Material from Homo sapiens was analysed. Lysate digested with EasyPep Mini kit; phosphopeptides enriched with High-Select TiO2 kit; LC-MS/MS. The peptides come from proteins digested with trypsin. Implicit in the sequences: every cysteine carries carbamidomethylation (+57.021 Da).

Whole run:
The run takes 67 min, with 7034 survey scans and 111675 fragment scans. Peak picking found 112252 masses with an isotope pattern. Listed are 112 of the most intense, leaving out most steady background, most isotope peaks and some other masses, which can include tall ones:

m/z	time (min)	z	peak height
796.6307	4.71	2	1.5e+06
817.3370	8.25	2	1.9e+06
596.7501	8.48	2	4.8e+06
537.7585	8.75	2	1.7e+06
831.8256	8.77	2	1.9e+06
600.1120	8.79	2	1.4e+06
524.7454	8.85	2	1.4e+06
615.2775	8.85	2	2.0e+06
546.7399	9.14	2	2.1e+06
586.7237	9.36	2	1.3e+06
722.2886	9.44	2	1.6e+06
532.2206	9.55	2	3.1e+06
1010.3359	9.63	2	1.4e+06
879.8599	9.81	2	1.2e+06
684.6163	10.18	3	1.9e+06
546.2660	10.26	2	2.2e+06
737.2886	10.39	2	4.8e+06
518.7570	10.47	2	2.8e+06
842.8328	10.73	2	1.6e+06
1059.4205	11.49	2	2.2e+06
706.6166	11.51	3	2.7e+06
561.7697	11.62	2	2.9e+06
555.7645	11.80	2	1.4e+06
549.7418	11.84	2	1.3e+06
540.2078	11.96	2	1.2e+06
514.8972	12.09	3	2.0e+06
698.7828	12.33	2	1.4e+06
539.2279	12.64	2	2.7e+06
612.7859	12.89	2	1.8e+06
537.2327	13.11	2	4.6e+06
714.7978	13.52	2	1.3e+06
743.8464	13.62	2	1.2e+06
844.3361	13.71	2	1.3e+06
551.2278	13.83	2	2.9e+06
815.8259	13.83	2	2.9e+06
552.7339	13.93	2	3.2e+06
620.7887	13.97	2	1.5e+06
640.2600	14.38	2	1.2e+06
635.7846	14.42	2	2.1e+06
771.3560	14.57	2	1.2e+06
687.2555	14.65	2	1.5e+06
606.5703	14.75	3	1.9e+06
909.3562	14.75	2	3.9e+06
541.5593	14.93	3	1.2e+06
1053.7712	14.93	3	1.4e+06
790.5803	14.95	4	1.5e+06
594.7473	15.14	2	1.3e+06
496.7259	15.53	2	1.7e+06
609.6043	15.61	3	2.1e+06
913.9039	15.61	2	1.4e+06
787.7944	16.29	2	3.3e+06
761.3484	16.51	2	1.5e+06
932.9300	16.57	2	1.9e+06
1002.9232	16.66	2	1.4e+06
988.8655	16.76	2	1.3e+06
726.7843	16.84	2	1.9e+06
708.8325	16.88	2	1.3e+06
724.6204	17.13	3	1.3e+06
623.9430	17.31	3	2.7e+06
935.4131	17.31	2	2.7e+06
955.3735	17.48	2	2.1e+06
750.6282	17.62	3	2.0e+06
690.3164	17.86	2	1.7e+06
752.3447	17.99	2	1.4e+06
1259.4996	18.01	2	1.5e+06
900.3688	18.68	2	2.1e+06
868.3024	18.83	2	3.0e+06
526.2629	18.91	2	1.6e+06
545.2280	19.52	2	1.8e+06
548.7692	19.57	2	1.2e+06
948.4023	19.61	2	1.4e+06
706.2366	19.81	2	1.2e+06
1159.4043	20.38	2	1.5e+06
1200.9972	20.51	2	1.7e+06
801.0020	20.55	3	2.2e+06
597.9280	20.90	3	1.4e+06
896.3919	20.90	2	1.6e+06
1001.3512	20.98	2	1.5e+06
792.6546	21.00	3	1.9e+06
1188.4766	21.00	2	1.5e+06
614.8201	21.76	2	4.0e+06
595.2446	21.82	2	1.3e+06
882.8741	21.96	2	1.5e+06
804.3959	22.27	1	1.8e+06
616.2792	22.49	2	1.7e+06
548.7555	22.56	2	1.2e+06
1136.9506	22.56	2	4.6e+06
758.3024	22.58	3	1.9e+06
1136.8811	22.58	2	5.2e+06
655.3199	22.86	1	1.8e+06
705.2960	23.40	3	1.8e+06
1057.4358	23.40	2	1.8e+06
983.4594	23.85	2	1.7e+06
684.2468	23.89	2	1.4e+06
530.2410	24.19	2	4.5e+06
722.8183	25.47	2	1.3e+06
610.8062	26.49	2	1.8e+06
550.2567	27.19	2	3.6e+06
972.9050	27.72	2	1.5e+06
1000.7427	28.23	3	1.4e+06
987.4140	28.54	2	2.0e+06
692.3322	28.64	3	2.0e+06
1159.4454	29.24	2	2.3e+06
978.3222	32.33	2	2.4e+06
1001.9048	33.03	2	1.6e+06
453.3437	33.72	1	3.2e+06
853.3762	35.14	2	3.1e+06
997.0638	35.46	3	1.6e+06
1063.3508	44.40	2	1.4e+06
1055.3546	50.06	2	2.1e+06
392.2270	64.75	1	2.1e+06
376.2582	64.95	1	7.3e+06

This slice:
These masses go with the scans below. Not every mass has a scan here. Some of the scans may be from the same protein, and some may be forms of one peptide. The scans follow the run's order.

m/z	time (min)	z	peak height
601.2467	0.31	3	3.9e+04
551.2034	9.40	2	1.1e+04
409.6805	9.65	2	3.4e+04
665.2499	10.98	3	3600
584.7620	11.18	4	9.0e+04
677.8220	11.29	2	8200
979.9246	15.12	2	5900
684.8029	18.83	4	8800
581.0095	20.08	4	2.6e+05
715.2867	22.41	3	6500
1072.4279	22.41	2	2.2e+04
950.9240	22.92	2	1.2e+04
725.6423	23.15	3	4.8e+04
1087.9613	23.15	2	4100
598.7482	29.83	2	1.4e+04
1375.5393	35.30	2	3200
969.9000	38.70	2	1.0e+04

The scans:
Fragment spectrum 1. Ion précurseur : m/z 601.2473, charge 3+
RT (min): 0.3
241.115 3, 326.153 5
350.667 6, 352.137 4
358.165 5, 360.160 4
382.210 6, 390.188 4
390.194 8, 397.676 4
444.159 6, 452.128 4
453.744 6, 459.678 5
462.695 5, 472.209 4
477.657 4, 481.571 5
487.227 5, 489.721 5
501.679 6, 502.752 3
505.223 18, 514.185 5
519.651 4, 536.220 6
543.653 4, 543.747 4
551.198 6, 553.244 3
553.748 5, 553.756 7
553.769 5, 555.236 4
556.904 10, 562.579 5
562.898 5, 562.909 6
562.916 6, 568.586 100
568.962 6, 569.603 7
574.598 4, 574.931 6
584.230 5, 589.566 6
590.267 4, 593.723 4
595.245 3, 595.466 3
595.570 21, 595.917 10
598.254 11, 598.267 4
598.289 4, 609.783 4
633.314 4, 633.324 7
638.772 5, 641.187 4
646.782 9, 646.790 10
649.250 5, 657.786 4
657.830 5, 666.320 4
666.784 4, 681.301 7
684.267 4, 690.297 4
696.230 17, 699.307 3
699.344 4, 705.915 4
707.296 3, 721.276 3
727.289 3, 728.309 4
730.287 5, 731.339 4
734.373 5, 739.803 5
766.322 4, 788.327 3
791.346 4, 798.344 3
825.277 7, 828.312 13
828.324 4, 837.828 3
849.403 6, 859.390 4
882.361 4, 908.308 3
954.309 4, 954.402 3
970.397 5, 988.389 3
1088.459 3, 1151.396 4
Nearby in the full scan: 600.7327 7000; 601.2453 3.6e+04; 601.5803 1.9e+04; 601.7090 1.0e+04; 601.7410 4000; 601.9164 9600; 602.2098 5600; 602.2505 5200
Likeliest peptide: RADS[Phospho]GEEENTKN[Deamidated]GGEK
Match probability: 65%
Could also be: something else 35%
Interpreted peaks: y4 390.19 | y5 505.22 | y6 633.32 | y7 734.37 | y10++ 553.75 | y12++ 646.78 | y13++ 730.29 | b6 696.23 | b7 825.28 | b8 954.31 | b8++ 477.66 | b11++ 649.25 | b15++ 828.31 | y13-H3PO4++ 681.30 | y13-H2O++ 721.28 | b6-H3PO4 598.25 | b7-H3PO4 727.29 | b9-H3PO4 970.40 | b10-H2O 1151.40 | b10-H3PO4++ 536.22 | b12-H3PO4++ 657.79 | precursor-H3PO4+++ 568.59 | precursor-H2O+++ 595.25 | precursor-NH3+++ 595.57

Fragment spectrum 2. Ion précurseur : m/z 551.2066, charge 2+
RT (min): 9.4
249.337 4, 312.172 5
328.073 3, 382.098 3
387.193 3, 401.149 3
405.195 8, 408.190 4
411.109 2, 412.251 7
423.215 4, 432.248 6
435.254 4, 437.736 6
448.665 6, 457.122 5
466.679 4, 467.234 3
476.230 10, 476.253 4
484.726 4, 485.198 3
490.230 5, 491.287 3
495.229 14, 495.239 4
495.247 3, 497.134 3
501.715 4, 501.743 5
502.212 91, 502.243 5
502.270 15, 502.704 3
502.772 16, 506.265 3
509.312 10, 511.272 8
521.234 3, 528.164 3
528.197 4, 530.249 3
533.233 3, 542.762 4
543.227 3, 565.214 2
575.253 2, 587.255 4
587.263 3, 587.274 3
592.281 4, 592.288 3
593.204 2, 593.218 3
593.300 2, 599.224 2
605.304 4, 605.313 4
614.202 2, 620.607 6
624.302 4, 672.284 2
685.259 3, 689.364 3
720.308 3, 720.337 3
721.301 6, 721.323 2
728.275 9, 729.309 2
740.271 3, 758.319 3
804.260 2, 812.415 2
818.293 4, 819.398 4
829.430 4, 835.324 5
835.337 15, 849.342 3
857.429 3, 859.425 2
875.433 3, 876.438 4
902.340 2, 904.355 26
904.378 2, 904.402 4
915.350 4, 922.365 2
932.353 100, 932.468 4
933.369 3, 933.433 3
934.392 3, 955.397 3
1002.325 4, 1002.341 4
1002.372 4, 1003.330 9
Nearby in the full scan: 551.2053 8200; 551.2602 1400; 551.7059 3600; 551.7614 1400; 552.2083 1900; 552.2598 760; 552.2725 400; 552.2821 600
Likeliest peptide: VS[Phospho]DDEAEEK
Match probability: 99%
Interpreted peaks: y3 405.20 | y4 476.23 | y6 720.31 | y7 835.34 | y8 1002.33 | b3 382.10 | b4 497.13 | y3-H2O 387.19 | y5-H2O 587.26 | y7-NH3 818.29 | y8-H3PO4 904.36 | b5-H3PO4 528.20 | b6-H3PO4 599.22 | b7-H3PO4 728.28 | precursor-H3PO4++ 502.21

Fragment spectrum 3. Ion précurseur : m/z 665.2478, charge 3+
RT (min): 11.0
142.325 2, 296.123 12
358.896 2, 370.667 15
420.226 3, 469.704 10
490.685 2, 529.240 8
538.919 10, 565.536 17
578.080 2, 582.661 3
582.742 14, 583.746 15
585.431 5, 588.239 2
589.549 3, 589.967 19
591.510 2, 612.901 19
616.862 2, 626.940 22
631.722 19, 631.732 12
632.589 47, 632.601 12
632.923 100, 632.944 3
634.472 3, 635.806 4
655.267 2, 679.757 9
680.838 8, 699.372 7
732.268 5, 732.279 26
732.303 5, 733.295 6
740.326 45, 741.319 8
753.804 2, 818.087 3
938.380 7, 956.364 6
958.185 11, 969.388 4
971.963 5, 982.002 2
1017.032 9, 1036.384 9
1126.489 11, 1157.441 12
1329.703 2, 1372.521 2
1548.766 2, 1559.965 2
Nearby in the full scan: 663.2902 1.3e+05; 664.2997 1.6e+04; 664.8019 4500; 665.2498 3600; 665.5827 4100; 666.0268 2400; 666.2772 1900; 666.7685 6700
Likeliest peptide: RESEDDPES[Phospho]EPDDHEK
Match probability: 60%
Could also be: something else 40%
Interpreted peaks: y6 740.33 | y6++ 370.67 | y10++ 631.73 | b6 732.28 | y8-H3PO4 938.38 | y8-H3PO4++ 469.70 | y10-H3PO4++ 582.74 | precursor-H3PO4+++ 632.59 | precursor-H3PO4+++ iso1 632.92

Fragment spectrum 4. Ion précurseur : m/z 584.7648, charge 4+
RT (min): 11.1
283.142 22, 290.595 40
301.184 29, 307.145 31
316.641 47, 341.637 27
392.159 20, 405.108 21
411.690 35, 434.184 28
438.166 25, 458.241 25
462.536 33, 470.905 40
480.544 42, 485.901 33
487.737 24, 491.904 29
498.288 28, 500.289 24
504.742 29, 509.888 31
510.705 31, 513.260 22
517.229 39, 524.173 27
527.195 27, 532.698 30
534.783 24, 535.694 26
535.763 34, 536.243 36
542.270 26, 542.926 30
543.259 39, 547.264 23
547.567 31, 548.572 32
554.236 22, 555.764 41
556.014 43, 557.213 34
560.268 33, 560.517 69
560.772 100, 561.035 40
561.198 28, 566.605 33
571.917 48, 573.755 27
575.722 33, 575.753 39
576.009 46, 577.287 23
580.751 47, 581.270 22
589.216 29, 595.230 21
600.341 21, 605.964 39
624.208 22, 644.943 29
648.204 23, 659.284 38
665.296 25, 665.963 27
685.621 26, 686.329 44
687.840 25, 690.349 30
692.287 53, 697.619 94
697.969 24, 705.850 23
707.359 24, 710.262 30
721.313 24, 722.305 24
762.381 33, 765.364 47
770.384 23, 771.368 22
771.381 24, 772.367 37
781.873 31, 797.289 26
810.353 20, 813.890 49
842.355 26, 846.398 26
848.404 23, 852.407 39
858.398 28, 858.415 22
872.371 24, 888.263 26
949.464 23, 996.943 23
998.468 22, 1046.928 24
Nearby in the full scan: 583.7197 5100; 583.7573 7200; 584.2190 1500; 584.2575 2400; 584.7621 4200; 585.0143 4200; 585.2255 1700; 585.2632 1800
Likeliest peptide: RGSQNS[Phospho]SEHRPPASSTSEDVK
Match probability: 65%
Could also be: RGS[Phospho]QNSSEHRPPASSTSEDVK 20%; something else 15%
Interpreted peaks (first sequence): y5 577.29 | y7 765.36 | y8 852.41 | y13++ 705.85 | y13+++ 470.91 | y14++ 770.38 | y15++ 813.89 | y15+++ 542.93 | b5 543.26 | b6 710.26 | b7 797.29 | b18+++ 659.28 | b19+++ 697.62 | y16-H3PO4++ 848.40 | b19-H3PO4++ 996.94 | precursor-H3PO4++++ 560.27 | precursor-H3PO4++++ iso1 560.52 | precursor-H3PO4++++ iso2 560.77

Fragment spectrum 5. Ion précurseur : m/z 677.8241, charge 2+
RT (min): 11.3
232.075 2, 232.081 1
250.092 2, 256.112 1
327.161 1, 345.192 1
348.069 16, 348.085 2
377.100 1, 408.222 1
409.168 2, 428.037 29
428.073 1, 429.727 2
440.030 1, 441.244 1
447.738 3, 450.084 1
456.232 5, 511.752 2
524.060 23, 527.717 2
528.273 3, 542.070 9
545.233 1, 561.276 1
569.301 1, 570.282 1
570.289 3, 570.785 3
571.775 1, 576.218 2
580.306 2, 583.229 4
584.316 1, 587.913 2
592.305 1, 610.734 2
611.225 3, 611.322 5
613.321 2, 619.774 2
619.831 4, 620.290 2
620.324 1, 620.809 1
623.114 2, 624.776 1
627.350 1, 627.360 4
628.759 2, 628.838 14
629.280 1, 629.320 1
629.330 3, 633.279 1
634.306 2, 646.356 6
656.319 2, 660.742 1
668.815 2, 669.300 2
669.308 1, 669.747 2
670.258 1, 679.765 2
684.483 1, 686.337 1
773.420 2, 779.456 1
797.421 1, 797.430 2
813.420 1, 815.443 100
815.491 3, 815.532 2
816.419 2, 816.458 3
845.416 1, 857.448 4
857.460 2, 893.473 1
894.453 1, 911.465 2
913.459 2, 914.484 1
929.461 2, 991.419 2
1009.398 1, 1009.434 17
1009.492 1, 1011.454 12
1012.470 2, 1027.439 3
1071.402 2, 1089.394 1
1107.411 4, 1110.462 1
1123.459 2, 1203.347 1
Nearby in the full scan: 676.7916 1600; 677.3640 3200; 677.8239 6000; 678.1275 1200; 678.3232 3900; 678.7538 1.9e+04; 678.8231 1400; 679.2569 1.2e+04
Likeliest peptide: TNKPST[Phospho]PTTATR
Match probability: 75%
Could also be: TNKPS[Phospho]TPTTATR 15%
Interpreted peaks (first sequence): y6 646.36 | y9 1011.45 | y10++ 570.28 | b4 441.24 | b5 528.27 | y6-NH3 629.33 | y8-H3PO4 816.42 | y9-H3PO4 913.46 | y10-H2O++ 561.28 | b3-NH3 327.16 | b6-H3PO4 611.32 | b9-NH3 991.42 | precursor-H3PO4++ 628.84 | precursor-H2O++ 668.82 | precursor-NH3++ 669.31

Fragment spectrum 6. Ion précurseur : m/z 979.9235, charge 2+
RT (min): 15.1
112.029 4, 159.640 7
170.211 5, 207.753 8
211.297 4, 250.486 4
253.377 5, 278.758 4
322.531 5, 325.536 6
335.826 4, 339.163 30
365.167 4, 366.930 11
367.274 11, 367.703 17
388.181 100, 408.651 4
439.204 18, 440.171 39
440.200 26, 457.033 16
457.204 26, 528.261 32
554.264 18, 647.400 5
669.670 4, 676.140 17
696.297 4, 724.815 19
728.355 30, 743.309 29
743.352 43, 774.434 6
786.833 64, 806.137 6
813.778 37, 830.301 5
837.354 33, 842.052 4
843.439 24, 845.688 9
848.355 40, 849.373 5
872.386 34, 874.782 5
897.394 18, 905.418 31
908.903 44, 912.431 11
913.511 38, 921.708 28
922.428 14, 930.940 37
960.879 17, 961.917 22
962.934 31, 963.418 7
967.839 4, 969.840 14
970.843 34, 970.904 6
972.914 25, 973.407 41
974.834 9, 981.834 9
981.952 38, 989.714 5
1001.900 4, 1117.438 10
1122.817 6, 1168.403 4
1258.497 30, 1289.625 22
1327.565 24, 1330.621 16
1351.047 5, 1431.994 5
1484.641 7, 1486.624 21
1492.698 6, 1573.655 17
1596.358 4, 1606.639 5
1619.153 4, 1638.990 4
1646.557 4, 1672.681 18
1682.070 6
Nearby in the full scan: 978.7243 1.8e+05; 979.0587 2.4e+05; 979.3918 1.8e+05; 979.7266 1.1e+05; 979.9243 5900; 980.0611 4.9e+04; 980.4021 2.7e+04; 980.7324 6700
Likeliest peptide: TNATSPGVNSSTS[Phospho]PQSTDK
Match probability: 35%
Could also be: TNATSPGVNSS[Phospho]TSPQSTDK 15%; TNATSPGVNS[Phospho]STSPQSTDK 15%; TNATSPGVNSSTSPQS[Phospho]TDK 10%; something else 25%
Interpreted peaks (first sequence): y10 1117.44 | y14 1484.64 | y16 1672.68 | y17++ 872.39 | b4 388.18 | b8 728.36 | b5-H2O 457.20 | b6-H2O 554.26 | precursor-H3PO4++ 930.94 | precursor-H2O++ 970.90

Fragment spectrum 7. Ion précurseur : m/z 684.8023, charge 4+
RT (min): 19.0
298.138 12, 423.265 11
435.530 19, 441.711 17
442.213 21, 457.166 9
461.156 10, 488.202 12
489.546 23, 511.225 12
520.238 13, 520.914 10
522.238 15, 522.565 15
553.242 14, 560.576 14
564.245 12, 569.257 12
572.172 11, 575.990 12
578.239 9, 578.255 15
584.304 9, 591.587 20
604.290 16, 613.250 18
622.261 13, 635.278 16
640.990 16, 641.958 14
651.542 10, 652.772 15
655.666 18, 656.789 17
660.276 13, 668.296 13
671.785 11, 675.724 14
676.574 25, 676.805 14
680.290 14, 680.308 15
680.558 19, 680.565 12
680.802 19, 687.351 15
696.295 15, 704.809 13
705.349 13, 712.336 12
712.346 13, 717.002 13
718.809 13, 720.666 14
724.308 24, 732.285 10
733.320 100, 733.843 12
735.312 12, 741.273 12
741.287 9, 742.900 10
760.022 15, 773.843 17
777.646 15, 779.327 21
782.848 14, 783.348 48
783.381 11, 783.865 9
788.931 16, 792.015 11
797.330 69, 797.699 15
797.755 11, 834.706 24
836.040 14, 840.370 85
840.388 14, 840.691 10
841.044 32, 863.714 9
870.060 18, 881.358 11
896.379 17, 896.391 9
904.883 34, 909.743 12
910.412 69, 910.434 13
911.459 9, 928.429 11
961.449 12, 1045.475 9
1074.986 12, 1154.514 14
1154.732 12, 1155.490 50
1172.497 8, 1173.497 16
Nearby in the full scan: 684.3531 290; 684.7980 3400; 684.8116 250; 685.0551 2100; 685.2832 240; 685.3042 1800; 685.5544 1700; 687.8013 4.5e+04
Likeliest peptide: ESEDKPEIEDVGSDEEEEKKDGDK
Match probability: 90%
Interpreted peaks: y12++ 704.81 | y13++ 733.32 | y14++ 782.85 | y14+++ 522.24 | y15++ 840.37 | y15+++ 560.58 | y16++ 904.88 | y21+++ 797.70 | b4 461.16 | b8 928.43 | b10 1172.50 | y11-NH3++ 652.77 | y12-NH3++ 696.30 | y13-H2O++ 724.31 | y14-H2O++ 773.84 | y16-NH3++ 896.38 | b6-H2O 668.30 | b7-H2O 797.33 | b8-H2O 910.41 | b9-H2O++ 520.24 | b10-NH3++ 578.24 | precursor-H2O++++ 680.31 | precursor-NH3++++ 680.56 | precursor-NH3++++ iso1 680.80

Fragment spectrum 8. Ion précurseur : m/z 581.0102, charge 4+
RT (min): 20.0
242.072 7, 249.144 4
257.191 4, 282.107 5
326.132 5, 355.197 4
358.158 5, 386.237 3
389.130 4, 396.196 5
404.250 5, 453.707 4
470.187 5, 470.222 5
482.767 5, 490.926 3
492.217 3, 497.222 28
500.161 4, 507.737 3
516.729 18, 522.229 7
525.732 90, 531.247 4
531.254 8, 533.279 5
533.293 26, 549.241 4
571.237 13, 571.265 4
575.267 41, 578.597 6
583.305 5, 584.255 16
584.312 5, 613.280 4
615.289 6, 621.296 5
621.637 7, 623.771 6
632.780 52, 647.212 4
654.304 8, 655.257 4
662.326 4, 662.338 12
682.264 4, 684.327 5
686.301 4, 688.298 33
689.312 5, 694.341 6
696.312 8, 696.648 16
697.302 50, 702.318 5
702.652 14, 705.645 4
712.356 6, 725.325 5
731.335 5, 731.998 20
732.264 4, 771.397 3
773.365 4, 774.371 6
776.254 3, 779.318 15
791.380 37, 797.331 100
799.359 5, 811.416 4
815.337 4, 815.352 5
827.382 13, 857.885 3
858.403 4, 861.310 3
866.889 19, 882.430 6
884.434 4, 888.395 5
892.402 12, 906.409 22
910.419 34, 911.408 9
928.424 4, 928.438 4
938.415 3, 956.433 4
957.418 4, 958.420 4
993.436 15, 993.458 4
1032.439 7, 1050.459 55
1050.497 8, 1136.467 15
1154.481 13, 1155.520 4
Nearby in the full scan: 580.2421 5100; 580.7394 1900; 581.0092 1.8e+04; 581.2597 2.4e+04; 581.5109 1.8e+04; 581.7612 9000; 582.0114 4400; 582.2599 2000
Compared with scan 7, this peptide measures about 415.17 Da lighter. Recurring here: scan 7's b8. Moved by the same mass, divided by the ion's charge: that scan's y12++ to 497.22 (y8++ here), y13++ to 525.73 (y9++ here), y14++ to 575.27 (y10++ here), y15++ to 632.78 (y11++ here), y16++ to 697.30 (y12++ here).
Likeliest peptide: ESEDKPEIEDVGSDEEEEKK
Match probability: 99%
Interpreted peaks: y3 404.25 | y4 533.29 | y5 662.34 | y6 791.38 | y6++ 396.20 | y7 906.41 | y7++ 453.71 | y8 993.44 | y8++ 497.22 | y9 1050.46 | y9++ 525.73 | y10++ 575.27 | y11++ 632.78 | y12++ 697.30 | y15++ 866.89 | y18+++ 702.32 | y19+++ 731.34 | b6 686.30 | b7 815.34 | b8 928.42 | y3-H2O 386.24 | y6-H2O 773.37 | y7-H2O 888.40 | y9-H2O 1032.44 | y9-H2O++ 516.73 | y11-H2O++ 623.77 | y12-H2O++ 688.30 | y15-H2O++ 857.89 | b5-H2O 571.24 | b7-H2O 797.33 | b8-H2O 910.42 | b8-NH3 911.41 | b10-H2O 1154.48 | int KPE 355.20 | int GSDE 389.13 | int EDKP 470.22 | int PEIED 584.26

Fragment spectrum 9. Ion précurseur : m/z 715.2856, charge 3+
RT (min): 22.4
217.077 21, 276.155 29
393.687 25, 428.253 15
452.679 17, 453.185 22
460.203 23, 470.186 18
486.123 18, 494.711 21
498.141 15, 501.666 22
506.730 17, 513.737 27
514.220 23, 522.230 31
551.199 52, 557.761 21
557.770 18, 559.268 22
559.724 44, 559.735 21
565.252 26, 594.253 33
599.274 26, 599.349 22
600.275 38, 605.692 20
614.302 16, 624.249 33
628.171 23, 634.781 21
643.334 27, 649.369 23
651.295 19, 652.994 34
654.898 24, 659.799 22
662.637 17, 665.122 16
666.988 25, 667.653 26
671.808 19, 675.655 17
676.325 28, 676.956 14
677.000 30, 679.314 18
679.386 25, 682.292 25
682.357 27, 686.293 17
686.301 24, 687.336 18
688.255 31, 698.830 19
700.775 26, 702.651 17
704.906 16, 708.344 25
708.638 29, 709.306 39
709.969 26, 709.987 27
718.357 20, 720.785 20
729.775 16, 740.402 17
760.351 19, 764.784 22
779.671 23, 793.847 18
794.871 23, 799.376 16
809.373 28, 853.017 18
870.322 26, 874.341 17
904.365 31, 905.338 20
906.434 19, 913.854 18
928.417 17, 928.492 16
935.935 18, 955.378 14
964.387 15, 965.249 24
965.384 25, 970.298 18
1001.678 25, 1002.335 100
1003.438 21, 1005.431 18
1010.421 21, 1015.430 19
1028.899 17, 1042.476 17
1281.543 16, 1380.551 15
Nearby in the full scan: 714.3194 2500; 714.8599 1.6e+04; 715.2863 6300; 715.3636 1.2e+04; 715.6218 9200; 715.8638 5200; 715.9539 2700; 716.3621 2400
Likeliest peptide: SEDKPEIEDVGS[Phospho]DEEEEK
Match probability: 99%
Interpreted peaks: y2 276.16 | y8 1002.34 | y8++ 501.67 | y9++ 551.20 | y12++ 729.78 | y16++ 964.39 | y17++ 1028.90 | b4 460.20 | b6 686.30 | b7 799.38 | b8 928.42 | b9++ 522.23 | b11++ 600.28 | b15++ 870.32 | y8-H3PO4 904.37 | y8-H3PO4++ 452.68 | y9-H3PO4 1003.44 | y10-H3PO4++ 559.72 | y11-H3PO4++ 624.25 | y12-H2O++ 720.79 | y14-H3PO4++ 793.85 | y16-H2O++ 955.38 | b12-H3PO4++ 634.78

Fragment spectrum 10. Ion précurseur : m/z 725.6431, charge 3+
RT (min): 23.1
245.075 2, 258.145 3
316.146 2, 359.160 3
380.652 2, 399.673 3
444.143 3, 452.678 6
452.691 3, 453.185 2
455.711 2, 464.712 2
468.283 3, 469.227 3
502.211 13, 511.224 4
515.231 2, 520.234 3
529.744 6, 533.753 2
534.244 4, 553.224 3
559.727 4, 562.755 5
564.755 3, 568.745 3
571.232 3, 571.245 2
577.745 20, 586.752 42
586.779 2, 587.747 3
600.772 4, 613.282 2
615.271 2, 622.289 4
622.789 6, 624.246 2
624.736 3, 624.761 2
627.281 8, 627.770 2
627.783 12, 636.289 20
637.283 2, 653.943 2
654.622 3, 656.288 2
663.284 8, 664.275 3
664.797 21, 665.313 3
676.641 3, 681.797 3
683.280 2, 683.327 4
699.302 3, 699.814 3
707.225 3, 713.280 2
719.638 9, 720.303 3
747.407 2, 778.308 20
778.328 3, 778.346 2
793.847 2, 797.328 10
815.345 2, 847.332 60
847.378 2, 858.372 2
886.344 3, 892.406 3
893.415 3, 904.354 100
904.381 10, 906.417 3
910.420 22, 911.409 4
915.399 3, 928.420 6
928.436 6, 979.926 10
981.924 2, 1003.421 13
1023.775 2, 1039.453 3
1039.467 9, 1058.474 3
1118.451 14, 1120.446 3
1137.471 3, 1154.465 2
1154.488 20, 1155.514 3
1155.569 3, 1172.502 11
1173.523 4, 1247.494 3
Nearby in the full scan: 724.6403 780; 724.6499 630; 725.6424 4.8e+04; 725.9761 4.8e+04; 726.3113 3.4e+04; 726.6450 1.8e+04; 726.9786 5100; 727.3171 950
Against scan 8, this peptide measures about 146.10 Da lighter. Recurring here: scan 8's b7 and b8. Shifted by that mass, divided by the ion's charge: scan 8's y8 to 847.33 (y7 here), y9 to 904.35 (y8 here), y9++ to 452.68 (y8++ here), y10++ to 502.21 (y9++ here), y11++ to 559.73 (y10++ here).
Likeliest peptide: ESEDKPEIEDVGS[Dehydrated]DEEEEK
Match probability: 90%
Interpreted peaks: y4 534.24 | y5 663.28 | y6 778.31 | y7 847.33 | y8 904.35 | y8++ 452.68 | y9 1003.42 | y9++ 502.21 | y10 1118.45 | y10++ 559.73 | y11 1247.49 | y11++ 624.25 | y14++ 793.85 | y16++ 915.40 | y17++ 979.93 | b7 815.35 | b8 928.42 | b8++ 464.71 | b10 1172.50 | b10++ 586.75 | b11++ 636.29 | b12++ 664.80 | b13++ 699.30 | y2-H2O 258.15 | y6-H2O++ 380.65 | y8-H2O 886.34 | b5-H2O 571.23 | b7-H2O 797.33 | b8-H2O 910.42 | b8-NH3 911.41 | b8-H2O++ 455.71 | b9-H2O 1039.45 | b9-H2O++ 520.23 | b10-H2O 1154.49 | b10-H2O++ 577.75 | b11-H2O++ 627.28 | b11-NH3++ 627.77 | b12-NH3++ 656.29 | precursor-H2O+++ 719.64 | int ED 245.08 | int KPEI 468.28 | int PEIE 469.23 | int PEIEDV 683.33

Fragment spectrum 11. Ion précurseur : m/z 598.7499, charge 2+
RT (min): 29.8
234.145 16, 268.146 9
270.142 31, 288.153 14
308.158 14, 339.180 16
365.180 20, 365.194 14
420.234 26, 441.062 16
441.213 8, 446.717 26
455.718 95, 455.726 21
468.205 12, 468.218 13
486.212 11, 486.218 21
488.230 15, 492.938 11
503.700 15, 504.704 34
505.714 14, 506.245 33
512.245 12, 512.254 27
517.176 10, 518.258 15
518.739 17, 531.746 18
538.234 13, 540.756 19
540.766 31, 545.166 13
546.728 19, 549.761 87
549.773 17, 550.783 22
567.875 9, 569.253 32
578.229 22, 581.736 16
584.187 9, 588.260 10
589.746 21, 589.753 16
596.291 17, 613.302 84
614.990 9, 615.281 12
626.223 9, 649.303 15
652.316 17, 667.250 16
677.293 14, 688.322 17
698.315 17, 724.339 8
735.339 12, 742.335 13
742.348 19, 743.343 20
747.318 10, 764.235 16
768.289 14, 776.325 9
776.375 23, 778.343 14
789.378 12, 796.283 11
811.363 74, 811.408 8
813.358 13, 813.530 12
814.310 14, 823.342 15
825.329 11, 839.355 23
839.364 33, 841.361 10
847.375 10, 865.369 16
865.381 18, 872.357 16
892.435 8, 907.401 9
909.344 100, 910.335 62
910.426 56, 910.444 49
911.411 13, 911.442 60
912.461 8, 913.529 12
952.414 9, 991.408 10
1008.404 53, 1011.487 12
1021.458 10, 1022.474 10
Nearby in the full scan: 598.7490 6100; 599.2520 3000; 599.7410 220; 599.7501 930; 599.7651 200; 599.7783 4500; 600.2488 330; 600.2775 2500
Likeliest peptide: STVS[Phospho]ETFMSK
Match probability: 99%
Interpreted peaks: y2 234.15 | y3 365.18 | y4 512.25 | y5 613.30 | y6 742.35 | y7 909.34 | y8 1008.40 | y8++ 504.70 | b3 288.15 | b5 584.19 | y6-H2O 724.34 | y7-H3PO4 811.36 | y8-H3PO4 910.43 | y8-H3PO4++ 455.72 | y9-H3PO4 1011.49 | y9-H3PO4++ 506.25 | y9-NH3++ 546.73 | b3-H2O 270.14 | b5-H3PO4 486.22 | b7-H2O 814.31 | b8-H3PO4 865.38 | b9-H3PO4 952.41 | precursor-H3PO4++ 549.76 | precursor-H2O++ 589.75 | int S[Phospho]ETF 545.17

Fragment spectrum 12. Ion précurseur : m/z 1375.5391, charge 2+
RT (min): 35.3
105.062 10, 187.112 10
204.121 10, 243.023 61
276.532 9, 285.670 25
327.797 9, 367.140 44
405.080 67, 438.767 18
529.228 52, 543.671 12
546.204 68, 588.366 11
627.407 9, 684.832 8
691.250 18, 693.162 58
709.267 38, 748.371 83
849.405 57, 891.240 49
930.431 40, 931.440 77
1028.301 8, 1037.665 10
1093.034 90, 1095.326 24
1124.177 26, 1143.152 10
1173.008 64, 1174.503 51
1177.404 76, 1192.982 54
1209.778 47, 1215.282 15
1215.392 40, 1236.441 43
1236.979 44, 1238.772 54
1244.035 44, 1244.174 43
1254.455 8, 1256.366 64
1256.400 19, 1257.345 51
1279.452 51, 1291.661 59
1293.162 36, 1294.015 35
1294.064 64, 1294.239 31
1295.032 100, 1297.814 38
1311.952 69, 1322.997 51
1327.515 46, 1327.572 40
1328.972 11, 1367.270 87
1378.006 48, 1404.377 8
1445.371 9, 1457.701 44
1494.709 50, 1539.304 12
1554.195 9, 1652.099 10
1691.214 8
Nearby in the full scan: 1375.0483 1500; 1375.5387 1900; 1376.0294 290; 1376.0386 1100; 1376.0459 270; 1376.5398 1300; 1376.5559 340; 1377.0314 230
Likeliest peptide: unidentified

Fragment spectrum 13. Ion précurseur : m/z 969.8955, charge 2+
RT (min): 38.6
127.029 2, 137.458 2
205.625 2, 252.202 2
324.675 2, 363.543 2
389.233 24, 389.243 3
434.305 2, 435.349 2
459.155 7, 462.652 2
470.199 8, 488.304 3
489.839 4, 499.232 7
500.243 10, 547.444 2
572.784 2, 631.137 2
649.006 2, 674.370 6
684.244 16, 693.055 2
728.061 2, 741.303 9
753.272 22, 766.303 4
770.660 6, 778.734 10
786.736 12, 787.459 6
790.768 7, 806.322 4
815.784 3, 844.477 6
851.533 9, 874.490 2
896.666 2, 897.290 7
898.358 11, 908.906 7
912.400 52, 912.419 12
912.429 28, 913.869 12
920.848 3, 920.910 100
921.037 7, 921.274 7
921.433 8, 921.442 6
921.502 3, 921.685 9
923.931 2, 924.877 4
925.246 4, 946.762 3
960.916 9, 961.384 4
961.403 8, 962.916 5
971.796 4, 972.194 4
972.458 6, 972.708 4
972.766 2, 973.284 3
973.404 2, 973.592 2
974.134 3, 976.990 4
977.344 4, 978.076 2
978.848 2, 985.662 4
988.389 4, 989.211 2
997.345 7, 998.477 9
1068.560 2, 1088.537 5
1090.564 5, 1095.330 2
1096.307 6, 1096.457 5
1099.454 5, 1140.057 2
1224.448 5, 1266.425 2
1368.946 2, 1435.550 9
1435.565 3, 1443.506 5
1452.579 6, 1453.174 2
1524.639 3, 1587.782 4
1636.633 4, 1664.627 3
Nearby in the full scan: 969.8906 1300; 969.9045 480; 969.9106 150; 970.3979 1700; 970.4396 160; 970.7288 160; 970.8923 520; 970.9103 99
Likeliest peptide: RSS[Phospho]WSS[Phospho]DEGIGEVLEK
Match probability: 40%
Could also be: RS[Phospho]SWSS[Phospho]DEGIGEVLEK 40%; RSSWS[Phospho]S[Phospho]DEGIGEVLEK 15%
Interpreted peaks (first sequence): y3 389.24 | y4 488.30 | y6 674.37 | y7 787.46 | y8 844.48 | y10 1088.54 | b5 684.24 | b8 1095.33 | b4-H3PO4 499.23 | b6-H3PO4 753.27 | b8-H3PO4 997.35 | b11-H3PO4 1224.45 | b13-H3PO4 1452.58 | precursor-H3PO4++ 920.91 | precursor-NH3++ 961.38

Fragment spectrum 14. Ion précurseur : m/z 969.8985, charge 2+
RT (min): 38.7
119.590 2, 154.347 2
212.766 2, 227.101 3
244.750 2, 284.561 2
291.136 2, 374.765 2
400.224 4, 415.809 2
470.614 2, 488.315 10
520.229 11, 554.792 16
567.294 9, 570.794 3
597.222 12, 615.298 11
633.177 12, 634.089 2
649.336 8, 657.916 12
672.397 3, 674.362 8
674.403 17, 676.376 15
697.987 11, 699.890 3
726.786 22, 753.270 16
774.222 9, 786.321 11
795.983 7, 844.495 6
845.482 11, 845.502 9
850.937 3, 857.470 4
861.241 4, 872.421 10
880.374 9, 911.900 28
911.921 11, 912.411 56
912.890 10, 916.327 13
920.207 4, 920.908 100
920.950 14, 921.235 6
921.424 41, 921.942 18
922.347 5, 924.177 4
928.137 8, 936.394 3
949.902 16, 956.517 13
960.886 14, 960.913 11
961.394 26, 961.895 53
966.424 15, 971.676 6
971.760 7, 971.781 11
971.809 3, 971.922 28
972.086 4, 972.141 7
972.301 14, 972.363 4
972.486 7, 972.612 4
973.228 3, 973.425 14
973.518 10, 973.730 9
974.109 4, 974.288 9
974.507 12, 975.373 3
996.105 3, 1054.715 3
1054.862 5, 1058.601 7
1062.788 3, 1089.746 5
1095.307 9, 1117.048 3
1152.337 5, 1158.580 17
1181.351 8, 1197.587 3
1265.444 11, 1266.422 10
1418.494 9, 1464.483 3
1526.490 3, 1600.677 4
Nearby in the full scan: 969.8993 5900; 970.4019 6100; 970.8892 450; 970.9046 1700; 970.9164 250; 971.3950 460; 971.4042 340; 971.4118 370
Likeliest peptide: RS[Phospho]SWSS[Phospho]DEGIGEVLEK
Match probability: 40%
Could also be: RSS[Phospho]WSS[Phospho]DEGIGEVLEK 20%; RS[Phospho]SWS[Phospho]SDEGIGEVLEK 15%; RSSWS[Phospho]S[Phospho]DEGIGEVLEK 10%
Interpreted peaks (first sequence): y4 488.32 | y6 674.36 | y9 973.52 | b4 597.22 | b8 1095.31 | b9 1152.34 | b10 1265.44 | b6-H3PO4 753.27 | b13-H3PO4++ 726.79 | precursor-H3PO4++ 920.91 | precursor-H2O++ 960.89 | precursor-NH3++ 961.39 | precursor-NH3++ iso1 961.90

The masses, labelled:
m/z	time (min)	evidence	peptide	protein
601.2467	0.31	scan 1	RADS[Phospho]GEEENTKN[Deamidated]GGEK (uncertain)	PBDC1, if the peptide is right
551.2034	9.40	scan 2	VS[Phospho]DDEAEEK	HSP90AA1
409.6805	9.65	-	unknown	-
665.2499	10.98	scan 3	RESEDDPES[Phospho]EPDDHEK (uncertain)	GCFC2, if the peptide is right
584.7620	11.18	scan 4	RGSQNS[Phospho]SEHRPPASSTSEDVK (site uncertain)	ZNF609
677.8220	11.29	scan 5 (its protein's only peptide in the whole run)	TNKPST[Phospho]PTTATR (site uncertain)	SPAST (rests on one peptide)
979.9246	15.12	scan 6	TNATSPGVNSSTS[Phospho]PQSTDK (only a guess)	SRGAP2, if the peptide is right
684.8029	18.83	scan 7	ESEDKPEIEDVGSDEEEEKKDGDK	HSP90AA1
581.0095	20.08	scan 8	ESEDKPEIEDVGSDEEEEKK	HSP90AA1
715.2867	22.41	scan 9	SEDKPEIEDVGS[Phospho]DEEEEK	HSP90AA1
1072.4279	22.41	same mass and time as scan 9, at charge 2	SEDKPEIEDVGS[Phospho]DEEEEK	HSP90AA1
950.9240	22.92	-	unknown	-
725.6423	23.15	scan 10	ESEDKPEIEDVGS[Dehydrated]DEEEEK	HSP90AA1
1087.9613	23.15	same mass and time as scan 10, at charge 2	ESEDKPEIEDVGS[Dehydrated]DEEEEK	HSP90AA1
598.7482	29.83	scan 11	STVS[Phospho]ETFMSK	SRGAP2 (or a close relative)
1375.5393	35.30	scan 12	unknown	-
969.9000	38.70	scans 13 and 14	RS[Phospho]SWSS[Phospho]DEGIGEVLEK (site uncertain)	TMEM94

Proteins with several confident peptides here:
- Scans 2, 7, 8, 9 and 10: 5 peptides of Heat shock protein HSP 90-alpha (HSP90AA1, P07900). These scans cover residues 230-238 and 251-274 of its 732 residues.